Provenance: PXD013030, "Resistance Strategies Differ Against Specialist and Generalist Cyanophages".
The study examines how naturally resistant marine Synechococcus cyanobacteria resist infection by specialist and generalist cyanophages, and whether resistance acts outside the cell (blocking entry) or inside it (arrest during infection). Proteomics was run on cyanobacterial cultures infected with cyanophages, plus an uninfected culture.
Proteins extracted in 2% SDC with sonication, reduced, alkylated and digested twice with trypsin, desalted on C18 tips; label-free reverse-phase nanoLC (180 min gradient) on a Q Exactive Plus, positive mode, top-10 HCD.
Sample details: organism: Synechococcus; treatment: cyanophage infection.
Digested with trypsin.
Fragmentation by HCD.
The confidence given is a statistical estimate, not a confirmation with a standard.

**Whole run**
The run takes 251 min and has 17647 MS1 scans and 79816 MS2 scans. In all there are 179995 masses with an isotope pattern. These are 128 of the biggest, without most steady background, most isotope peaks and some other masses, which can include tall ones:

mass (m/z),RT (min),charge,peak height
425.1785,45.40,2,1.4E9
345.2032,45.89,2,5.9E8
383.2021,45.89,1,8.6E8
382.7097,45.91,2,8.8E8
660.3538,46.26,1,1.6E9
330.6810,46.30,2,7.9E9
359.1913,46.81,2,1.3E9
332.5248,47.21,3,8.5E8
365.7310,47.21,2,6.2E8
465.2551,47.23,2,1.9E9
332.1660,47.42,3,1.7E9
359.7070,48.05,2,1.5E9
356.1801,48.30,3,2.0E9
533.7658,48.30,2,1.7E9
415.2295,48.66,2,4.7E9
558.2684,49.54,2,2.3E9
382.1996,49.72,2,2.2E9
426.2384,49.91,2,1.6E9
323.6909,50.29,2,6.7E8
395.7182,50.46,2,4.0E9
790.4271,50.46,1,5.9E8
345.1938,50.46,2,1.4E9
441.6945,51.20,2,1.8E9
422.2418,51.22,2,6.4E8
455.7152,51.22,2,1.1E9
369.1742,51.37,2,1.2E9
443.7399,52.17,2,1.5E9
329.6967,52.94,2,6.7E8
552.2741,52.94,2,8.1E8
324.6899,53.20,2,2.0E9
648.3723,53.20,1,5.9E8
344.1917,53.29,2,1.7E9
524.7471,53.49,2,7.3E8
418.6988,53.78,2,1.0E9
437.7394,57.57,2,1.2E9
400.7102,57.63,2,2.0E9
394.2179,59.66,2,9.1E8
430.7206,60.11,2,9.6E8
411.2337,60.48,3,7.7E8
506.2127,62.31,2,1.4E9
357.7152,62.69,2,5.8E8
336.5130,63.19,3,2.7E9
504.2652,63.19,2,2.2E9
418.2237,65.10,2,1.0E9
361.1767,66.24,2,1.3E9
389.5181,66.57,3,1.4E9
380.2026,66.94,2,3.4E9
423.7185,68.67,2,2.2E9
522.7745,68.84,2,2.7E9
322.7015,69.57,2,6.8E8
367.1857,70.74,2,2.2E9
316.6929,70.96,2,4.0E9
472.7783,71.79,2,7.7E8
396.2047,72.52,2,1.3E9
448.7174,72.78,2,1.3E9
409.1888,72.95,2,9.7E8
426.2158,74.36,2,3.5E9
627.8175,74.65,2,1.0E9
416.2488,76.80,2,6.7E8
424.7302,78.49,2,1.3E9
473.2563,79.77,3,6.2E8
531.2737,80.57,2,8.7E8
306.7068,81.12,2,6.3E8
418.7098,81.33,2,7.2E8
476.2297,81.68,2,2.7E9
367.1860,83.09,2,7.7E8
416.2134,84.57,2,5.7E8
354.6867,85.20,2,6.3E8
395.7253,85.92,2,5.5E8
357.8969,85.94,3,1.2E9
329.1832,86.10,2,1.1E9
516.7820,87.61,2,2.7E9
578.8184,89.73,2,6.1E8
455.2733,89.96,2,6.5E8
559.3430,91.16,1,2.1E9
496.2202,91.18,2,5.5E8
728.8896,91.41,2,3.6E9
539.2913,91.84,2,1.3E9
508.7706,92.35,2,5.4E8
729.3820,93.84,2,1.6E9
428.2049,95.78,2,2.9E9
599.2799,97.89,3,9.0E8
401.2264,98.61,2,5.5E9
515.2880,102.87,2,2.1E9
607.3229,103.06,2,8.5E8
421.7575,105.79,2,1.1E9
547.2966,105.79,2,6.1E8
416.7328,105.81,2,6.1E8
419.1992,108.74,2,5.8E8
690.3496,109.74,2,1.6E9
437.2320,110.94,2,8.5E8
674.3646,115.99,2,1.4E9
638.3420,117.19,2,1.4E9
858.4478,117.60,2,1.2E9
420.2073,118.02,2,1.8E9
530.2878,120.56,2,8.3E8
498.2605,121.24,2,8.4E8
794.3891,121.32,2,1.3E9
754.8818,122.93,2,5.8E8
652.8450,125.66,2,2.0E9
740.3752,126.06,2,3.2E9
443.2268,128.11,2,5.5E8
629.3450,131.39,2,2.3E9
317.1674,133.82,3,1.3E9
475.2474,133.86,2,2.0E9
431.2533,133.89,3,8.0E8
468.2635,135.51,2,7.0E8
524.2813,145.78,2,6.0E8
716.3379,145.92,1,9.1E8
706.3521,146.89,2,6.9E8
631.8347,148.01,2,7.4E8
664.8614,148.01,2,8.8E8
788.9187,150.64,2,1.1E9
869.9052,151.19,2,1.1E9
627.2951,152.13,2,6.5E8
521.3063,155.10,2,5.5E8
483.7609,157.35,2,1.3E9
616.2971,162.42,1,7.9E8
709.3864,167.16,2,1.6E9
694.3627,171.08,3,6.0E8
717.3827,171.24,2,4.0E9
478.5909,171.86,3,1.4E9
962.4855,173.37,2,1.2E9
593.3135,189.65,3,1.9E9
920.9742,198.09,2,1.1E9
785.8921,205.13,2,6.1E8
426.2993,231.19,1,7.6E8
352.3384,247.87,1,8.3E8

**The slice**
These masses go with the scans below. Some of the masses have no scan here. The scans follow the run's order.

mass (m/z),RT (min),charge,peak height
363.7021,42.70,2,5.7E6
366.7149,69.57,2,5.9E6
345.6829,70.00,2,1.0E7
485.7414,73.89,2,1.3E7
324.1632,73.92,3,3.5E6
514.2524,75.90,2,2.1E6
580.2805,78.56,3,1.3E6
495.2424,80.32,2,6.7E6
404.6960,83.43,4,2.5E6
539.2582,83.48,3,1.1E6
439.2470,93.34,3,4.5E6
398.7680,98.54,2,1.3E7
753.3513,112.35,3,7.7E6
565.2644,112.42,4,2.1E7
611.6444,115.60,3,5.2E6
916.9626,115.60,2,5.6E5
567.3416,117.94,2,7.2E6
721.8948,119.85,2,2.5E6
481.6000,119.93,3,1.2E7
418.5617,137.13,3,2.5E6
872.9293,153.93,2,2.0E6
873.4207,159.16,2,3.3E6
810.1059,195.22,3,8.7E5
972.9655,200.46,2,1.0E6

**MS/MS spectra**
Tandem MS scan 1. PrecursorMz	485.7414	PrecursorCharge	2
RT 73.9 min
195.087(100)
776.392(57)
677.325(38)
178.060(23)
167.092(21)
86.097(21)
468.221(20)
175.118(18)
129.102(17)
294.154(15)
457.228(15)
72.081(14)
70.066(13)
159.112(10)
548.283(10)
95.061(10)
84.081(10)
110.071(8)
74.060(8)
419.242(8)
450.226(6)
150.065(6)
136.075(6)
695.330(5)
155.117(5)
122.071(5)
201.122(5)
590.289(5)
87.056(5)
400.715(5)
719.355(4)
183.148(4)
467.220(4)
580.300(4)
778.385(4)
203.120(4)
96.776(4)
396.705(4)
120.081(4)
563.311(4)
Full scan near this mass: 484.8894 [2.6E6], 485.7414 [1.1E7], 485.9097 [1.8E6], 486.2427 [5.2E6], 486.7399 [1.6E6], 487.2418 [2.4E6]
Ions assigned: imm V at 72.08 | imm L/I at 86.10 | imm H at 110.07 | a2 at 167.09 | y1 at 175.12 | b2 at 195.09 | b3 at 294.15 | y3 at 419.24 | y7++ at 457.23 | y4 at 548.28 | y5 at 677.33 | y6 at 776.39
Sequence: GHVEEMIR
Conf.: 99%

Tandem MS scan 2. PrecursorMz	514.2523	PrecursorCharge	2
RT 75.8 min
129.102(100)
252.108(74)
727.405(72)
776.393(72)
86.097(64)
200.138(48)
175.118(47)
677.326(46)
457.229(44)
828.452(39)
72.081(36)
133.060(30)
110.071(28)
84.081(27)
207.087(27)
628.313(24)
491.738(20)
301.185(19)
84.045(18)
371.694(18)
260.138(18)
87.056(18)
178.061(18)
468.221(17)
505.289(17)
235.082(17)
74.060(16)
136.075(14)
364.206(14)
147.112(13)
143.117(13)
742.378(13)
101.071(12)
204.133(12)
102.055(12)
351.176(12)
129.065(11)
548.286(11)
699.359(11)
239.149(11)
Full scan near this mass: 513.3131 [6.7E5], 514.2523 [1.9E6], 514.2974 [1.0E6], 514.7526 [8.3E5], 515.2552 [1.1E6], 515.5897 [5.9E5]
Against scan 1, the neutral mass is about 57.02 Da heavier. The peaks in common include that scan's y1, y4, y5, y6 and y7++. Moved by the same mass: that scan's b2 to 252.11, b3 to 351.18.
Ions assigned: imm V at 72.08 | imm E-H2O at 84.05 | imm L/I at 86.10 | a1 at 87.06 | imm E at 102.06 | imm H at 110.07 | y1 at 175.12 | b2 at 252.11 | b3 at 351.18 | y7++ at 457.23 | y4 at 548.29 | y5 at 677.33 | y6 at 776.39
Sequence: [Carbamidomethyl]-GHVEEMIR
Conf.: 50%
Alternative assignments: GH[Carbamidomethyl]VEEMIR (30%)
The peaks do not settle the modification site.

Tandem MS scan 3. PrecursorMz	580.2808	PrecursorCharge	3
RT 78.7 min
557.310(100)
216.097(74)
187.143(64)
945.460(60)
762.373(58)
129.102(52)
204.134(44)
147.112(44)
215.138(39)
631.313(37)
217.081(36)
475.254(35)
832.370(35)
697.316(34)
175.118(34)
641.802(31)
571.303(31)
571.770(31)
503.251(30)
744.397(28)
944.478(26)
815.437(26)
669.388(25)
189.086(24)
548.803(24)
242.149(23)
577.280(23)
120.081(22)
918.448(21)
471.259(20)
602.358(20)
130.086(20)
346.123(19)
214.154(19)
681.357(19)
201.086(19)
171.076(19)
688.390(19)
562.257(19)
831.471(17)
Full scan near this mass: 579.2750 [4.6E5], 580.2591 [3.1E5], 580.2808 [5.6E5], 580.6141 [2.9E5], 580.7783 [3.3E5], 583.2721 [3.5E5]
Ions assigned: y1-H2O at 129.10 | y1-NH3 at 130.09 | y1 at 147.11 | y2 at 204.13 | b2 at 216.10 | y10++ at 577.28 | y11++ at 641.80 | y12-NH3++ at 697.32 | y13++ at 762.37
Sequence: SQLQEGDNHQE[Carbamidomethyl]LVGK
Conf.: 20%
Alternative assignments: SQLQEGDNH[Carbamidomethyl]QELVGK (15%)
The peaks do not settle the modification site.

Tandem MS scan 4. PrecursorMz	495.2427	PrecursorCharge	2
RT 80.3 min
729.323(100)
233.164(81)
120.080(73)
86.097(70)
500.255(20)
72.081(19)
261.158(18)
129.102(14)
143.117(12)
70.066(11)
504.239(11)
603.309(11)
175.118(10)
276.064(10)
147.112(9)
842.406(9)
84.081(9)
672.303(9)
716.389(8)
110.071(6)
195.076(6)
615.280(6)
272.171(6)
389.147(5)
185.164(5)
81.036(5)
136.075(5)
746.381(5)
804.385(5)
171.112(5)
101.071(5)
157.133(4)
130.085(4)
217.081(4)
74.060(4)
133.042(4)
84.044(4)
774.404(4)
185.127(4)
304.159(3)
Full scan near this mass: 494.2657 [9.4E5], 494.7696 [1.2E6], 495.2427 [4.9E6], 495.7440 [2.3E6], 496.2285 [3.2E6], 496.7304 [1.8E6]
Ions assigned: imm P at 70.07 | imm L/I at 86.10 | imm F at 120.08 | int LG-CO at 143.12 | int LG at 171.11 | y1 at 175.12 | a2 at 233.16 | b2 at 261.16 | y2 at 272.17 | y4 at 500.26 | y5 at 615.28 | y6 at 672.30 | y7 at 729.32 | y8 at 842.41
Sequence: FLGGN[Deamidated]NNPR
Conf.: 98%

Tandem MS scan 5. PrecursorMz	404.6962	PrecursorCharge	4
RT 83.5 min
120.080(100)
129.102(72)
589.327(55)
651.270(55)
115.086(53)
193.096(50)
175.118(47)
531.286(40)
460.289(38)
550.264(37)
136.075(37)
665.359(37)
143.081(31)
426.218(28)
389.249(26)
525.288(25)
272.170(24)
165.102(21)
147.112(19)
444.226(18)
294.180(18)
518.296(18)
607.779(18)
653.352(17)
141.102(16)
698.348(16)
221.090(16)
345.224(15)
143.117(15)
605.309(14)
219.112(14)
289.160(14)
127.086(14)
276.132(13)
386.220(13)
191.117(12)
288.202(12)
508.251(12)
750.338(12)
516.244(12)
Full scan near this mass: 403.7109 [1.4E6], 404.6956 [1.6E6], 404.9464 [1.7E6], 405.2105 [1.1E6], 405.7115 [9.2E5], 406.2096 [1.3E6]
Ions assigned: a2 at 115.09 | imm F at 120.08 | b2 at 143.08 | y1 at 175.12 | b4-NH3++ at 193.10 | y2 at 289.16 | y3 at 426.22 | y7++ at 444.23 | y4 at 525.29 | y9++ at 550.26 | y10++ at 607.78
Sequence: AAMKDPDSFQVHNR
Conf.: 99%

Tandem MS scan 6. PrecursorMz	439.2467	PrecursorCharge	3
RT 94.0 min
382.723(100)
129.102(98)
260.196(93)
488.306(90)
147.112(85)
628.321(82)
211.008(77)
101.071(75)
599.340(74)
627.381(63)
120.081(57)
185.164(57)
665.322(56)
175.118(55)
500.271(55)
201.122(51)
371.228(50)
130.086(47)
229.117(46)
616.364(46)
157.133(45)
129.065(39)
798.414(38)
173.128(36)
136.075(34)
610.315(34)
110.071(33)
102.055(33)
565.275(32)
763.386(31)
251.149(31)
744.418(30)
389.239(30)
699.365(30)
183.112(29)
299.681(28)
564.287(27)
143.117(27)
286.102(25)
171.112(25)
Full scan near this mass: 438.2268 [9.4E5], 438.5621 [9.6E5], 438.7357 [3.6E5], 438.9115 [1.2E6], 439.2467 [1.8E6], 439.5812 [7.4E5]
Ions assigned: none
Sequence: no reliable match

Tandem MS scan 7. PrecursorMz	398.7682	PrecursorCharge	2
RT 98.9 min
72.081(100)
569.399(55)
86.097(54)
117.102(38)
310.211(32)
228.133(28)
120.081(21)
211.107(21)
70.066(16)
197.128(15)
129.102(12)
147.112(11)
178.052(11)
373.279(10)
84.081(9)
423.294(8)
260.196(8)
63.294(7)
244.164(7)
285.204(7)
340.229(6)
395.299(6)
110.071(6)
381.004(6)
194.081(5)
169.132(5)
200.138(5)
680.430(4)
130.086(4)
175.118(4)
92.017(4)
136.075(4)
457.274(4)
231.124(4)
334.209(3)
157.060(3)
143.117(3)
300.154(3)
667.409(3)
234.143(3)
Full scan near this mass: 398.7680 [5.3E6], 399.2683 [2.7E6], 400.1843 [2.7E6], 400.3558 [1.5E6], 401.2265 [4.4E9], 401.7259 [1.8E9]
Ions assigned: imm P at 70.07 | imm V at 72.08 | imm K-NH3 at 84.08 | imm L/I at 86.10 | y1-H2O at 129.10 | y1-NH3 at 130.09 | y1 at 147.11 | int PV-CO at 169.13 | int PV at 197.13 | a2 at 200.14 | b2-NH3 at 211.11 | b2 at 228.13 | y2 at 260.20 | y5++ at 285.20 | int PVL at 310.21 | y3 at 373.28 | int PVLI at 423.29 | y5 at 569.40 | y6-NH3 at 680.43
Sequence: VQPVLIK
Conf.: 99%

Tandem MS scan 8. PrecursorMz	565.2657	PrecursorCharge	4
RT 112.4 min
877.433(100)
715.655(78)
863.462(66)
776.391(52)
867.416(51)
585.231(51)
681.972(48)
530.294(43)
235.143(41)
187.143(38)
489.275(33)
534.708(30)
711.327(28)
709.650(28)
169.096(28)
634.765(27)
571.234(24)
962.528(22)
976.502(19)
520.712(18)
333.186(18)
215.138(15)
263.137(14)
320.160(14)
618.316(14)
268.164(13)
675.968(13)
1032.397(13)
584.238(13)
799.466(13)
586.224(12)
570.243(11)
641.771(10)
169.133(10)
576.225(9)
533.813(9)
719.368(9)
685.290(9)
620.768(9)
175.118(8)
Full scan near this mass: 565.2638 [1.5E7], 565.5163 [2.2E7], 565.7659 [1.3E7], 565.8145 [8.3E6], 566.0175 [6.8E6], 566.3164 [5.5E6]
Ions assigned: y1 at 175.12 | a2 at 187.14 | b2 at 215.14 | y3 at 333.19 | y5 at 489.28 | y6 at 618.32 | b11++ at 641.77 | y19+++ at 681.97 | y20+++ at 715.66 | y7 at 719.37 | y8 at 776.39 | y9 at 877.43 | y10 at 976.50
Sequence: ITGDDWDRGEHVTGTEGVSAR
Conf.: 99%

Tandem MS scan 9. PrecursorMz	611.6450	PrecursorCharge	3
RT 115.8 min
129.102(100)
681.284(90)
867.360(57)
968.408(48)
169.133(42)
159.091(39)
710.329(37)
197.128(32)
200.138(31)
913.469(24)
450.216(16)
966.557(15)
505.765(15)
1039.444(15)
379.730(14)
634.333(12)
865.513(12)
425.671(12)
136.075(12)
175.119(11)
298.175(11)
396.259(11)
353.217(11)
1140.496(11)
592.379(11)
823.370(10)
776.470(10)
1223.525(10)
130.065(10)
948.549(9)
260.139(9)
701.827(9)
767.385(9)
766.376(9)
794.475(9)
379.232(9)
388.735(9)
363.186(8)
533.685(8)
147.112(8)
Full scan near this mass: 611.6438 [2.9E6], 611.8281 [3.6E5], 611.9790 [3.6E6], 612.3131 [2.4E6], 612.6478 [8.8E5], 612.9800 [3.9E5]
Ions assigned: y1-H2O at 129.10 | y1 at 147.11 | imm W at 159.09 | int PV-CO at 169.13 | int PV at 197.13 | b2 at 200.14 | int PVT at 298.18 | y3 at 363.19 | b4-NH3 at 379.23 | b8-H2O++ at 388.74 | b4 at 396.26 | y7-NH3++ at 425.67 | y4 at 450.22 | b6 at 592.38 | y6 at 681.28 | y13-H2O++ at 710.33 | b8-H2O at 776.47 | b8 at 794.48 | b9 at 865.51 | y7 at 867.36 | b10-H2O at 948.55 | b10 at 966.56 | y8 at 968.41 | y9 at 1039.44 | y10 at 1140.50 | y11-H2O at 1223.53
Sequence: AKPVPVTTATWAC[Carbamidomethyl]STDK
Conf.: 99%

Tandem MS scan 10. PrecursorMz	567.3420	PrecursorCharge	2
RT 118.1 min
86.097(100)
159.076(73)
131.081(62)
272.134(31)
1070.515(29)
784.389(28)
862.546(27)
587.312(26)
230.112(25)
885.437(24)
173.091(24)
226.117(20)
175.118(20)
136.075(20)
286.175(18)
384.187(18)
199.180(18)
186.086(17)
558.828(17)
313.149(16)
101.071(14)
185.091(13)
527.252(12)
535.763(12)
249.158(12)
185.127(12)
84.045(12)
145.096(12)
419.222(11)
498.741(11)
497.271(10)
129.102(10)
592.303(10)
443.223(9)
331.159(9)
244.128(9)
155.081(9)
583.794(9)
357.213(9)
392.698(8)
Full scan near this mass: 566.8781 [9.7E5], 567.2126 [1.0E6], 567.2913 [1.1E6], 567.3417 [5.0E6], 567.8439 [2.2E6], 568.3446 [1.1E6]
Ions assigned: imm L/I at 86.10 | y1 at 175.12 | b2 at 272.13 | prec-NH3++ at 558.83 | y8 at 862.55
Sequence: RDPAPVLPLR
Conf.: 60%

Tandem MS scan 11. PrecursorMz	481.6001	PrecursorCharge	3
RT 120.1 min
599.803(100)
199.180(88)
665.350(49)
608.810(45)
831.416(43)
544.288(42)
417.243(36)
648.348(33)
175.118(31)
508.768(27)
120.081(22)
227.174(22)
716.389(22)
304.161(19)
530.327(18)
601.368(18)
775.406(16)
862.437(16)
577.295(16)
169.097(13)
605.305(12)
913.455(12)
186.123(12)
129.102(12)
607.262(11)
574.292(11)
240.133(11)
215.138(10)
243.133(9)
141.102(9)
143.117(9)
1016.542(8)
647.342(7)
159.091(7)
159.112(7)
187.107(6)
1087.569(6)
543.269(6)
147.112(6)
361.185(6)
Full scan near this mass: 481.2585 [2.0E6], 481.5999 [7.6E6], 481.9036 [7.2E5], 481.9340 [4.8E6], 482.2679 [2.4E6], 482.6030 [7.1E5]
Ions assigned: y1 at 175.12 | a2 at 199.18 | int LE-CO at 215.14 | b2 at 227.17 | int LE at 243.13 | y2 at 304.16 | y3 at 417.24 | y8++ at 508.77 | y4 at 530.33 | y9++ at 544.29 | y10-H2O++ at 599.80 | y5 at 601.37 | y10++ at 608.81 | y11++ at 665.35 | y6 at 716.39 | y7 at 831.42 | b8 at 913.46 | y9 at 1087.57
Sequence: LLEAK[Carbamidomethyl]DDALIER
Conf.: 90%

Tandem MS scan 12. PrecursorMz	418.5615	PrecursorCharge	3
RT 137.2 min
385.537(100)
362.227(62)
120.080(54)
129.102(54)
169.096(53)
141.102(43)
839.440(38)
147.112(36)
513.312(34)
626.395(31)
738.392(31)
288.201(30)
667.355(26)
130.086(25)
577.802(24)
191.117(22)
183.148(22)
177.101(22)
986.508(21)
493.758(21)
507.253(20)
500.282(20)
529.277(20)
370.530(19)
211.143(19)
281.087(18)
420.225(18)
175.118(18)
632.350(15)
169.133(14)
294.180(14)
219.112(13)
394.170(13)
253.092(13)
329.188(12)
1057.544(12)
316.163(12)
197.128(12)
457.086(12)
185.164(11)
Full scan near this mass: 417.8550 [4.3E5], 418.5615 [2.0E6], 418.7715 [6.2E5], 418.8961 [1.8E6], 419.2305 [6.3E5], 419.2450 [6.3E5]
Ions assigned: imm F at 120.08 | y1-H2O at 129.10 | y1-NH3 at 130.09 | y1 at 147.11 | a2 at 169.13 | b2 at 197.13 | y2 at 294.18 | int PAF at 316.16 | y10+++ at 385.54 | y7++ at 420.23 | y8++ at 493.76 | y9++ at 529.28 | y10++ at 577.80 | y5 at 667.36 | y6 at 738.39 | y7 at 839.44 | y8 at 986.51 | y9 at 1057.54
Sequence: VPAFTAGK[Carbamidomethyl]MFK
Conf.: 65%
Alternative assignments: VPAFTAGKM[Carbamidomethyl]FK (5%)
The peaks do not settle the modification site.

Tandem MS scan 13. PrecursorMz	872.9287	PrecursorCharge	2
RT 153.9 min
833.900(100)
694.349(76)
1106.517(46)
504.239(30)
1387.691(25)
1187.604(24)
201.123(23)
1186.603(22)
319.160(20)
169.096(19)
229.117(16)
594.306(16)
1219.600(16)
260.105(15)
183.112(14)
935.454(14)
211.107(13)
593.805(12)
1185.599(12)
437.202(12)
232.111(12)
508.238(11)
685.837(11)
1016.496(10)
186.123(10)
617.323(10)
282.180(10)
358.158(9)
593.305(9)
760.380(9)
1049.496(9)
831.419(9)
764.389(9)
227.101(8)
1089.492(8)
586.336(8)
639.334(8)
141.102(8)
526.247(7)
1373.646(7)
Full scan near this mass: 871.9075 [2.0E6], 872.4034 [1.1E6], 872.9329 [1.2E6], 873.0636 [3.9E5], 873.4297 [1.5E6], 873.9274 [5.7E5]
Ions assigned: int PA-CO at 141.10 | int PA at 169.10 | a2 at 201.12 | b2-H2O at 211.11 | int EP at 227.10 | b2 at 229.12 | int PAL at 282.18 | y2 at 319.16 | b3 at 358.16 | b4-H2O at 437.20 | y4 at 504.24 | b5-H2O at 508.24 | b5 at 526.25 | y5 at 617.32 | b6 at 639.33 | y13-NH3++ at 685.84 | y13++ at 694.35 | y6 at 764.39 | y8 at 935.45 | y9 at 1049.50 | y10-NH3 at 1089.49 | y10 at 1106.52 | y11 at 1219.60 | y13 at 1387.69
Sequence: EVEPALGNGNFLGQK[Carbamidomethyl]D
Conf.: 65%
Alternative assignments: EVEPALGNGNFLGQKD[Carbamidomethyl] (10%)
The peaks do not settle the modification site.

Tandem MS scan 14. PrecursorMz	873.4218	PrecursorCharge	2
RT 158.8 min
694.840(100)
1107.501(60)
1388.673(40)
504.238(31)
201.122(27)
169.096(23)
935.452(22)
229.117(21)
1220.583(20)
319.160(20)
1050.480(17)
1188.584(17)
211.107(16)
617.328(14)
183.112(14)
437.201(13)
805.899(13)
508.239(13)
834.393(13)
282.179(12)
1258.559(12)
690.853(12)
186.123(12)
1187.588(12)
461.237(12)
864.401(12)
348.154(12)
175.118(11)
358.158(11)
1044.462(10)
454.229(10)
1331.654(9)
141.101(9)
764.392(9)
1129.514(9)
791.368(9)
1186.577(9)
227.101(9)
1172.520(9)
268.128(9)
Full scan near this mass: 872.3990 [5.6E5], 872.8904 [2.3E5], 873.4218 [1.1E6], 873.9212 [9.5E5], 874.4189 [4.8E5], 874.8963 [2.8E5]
Ions assigned: int PA-CO at 141.10 | int PA at 169.10 | a2 at 201.12 | b2-H2O at 211.11 | int EP at 227.10 | b2 at 229.12 | int PAL at 282.18 | b3 at 358.16 | b4-H2O at 437.20 | b5-H2O at 508.24 | y13++ at 694.84 | y9 at 1050.48 | y10 at 1107.50 | y11 at 1220.58 | y13 at 1388.67
Sequence: EVEPALGNGNFLGQK[Carboxymethyl]D
Conf.: 35%

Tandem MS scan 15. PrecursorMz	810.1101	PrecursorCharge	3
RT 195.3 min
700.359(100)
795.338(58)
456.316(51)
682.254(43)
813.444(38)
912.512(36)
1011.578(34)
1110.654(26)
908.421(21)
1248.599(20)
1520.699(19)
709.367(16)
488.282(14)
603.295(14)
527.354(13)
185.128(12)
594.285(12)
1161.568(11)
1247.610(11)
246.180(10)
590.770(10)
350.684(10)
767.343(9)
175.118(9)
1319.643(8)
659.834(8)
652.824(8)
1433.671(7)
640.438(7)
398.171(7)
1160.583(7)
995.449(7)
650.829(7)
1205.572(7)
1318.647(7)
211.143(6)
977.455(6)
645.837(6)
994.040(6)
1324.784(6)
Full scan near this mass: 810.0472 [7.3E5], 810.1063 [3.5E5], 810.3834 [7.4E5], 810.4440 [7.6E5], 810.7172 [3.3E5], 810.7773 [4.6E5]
Ions assigned: y1 at 175.12 | b2 at 185.13 | int LP at 211.14 | y6++ at 350.68 | y4 at 488.28 | b11-H2O++ at 594.29 | b11++ at 603.30 | b12-H2O++ at 650.83 | b12++ at 659.83 | y6 at 700.36 | b13++ at 709.37 | y7 at 813.44 | y8 at 912.51 | y18++ at 994.04 | y9 at 1011.58 | y10 at 1110.65 | b11 at 1205.57 | y12 at 1324.78
Sequence: LAEQDAYAGK[Carbamidomethyl]TIVVVLPDLAER
Conf.: 55%
Alternative assignments: LAEQD[Carbamidomethyl]AYAGKTIVVVLPDLAER (15%)
The peaks do not settle the modification site.

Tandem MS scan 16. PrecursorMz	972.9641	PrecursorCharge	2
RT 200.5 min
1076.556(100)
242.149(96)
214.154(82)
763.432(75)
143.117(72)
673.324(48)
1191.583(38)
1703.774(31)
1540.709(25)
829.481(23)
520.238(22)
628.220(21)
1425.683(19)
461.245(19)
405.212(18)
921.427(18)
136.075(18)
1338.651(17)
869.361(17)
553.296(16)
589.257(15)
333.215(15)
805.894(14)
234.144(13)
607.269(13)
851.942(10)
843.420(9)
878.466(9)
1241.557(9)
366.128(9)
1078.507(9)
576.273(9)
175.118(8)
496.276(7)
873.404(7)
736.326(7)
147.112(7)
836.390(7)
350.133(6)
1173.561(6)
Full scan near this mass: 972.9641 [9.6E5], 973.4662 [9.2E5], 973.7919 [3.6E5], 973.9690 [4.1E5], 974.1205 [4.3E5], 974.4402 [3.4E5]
Ions assigned: imm Y at 136.08 | a1 at 143.12 | y1 at 147.11 | a2 at 214.15 | y2 at 234.14 | b2 at 242.15 | y3 at 333.22 | int AYD at 350.13 | int YDS at 366.13 | b3 at 405.21 | y4 at 496.28 | b4 at 520.24 | y5 at 553.30 | b5-H2O at 589.26 | b5 at 607.27 | b6-H2O at 736.33 | y7 at 763.43 | b7 at 869.36 | y8 at 878.47 | y10 at 1076.56 | y11 at 1191.58 | y12 at 1338.65 | y13 at 1425.68 | y14 at 1540.71 | y15 at 1703.77
Sequence: [Carbamidomethyl]-LAYDSFDPTDPLGYVSK
Conf.: 70%

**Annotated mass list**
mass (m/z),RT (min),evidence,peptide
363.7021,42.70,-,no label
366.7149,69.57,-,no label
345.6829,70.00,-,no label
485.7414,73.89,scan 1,GHVEEMIR
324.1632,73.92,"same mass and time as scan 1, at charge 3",GHVEEMIR
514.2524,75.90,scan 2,[Carbamidomethyl]-GHVEEMIR (uncertain)
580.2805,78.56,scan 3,SQLQEGDNHQE[Carbamidomethyl]LVGK (only a guess)
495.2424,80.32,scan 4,FLGGN[Deamidated]NNPR
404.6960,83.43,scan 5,AAMKDPDSFQVHNR
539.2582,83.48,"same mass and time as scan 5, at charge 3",AAMKDPDSFQVHNR
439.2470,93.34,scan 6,no label
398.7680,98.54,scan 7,VQPVLIK
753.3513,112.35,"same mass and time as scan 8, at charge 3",ITGDDWDRGEHVTGTEGVSAR
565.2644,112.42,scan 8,ITGDDWDRGEHVTGTEGVSAR
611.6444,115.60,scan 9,AKPVPVTTATWAC[Carbamidomethyl]STDK
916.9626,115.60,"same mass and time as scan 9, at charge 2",AKPVPVTTATWAC[Carbamidomethyl]STDK
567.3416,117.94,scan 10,RDPAPVLPLR (uncertain)
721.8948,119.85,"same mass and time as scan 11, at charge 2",LLEAK[Carbamidomethyl]DDALIER
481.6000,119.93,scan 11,LLEAK[Carbamidomethyl]DDALIER
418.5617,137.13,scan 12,VPAFTAGK[Carbamidomethyl]MFK (uncertain)
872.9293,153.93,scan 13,EVEPALGNGNFLGQK[Carbamidomethyl]D (uncertain)
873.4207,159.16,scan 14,EVEPALGNGNFLGQK[Carboxymethyl]D (only a guess)
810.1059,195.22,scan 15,LAEQDAYAGK[Carbamidomethyl]TIVVVLPDLAER (uncertain)
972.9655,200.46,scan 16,[Carbamidomethyl]-LAYDSFDPTDPLGYVSK (uncertain)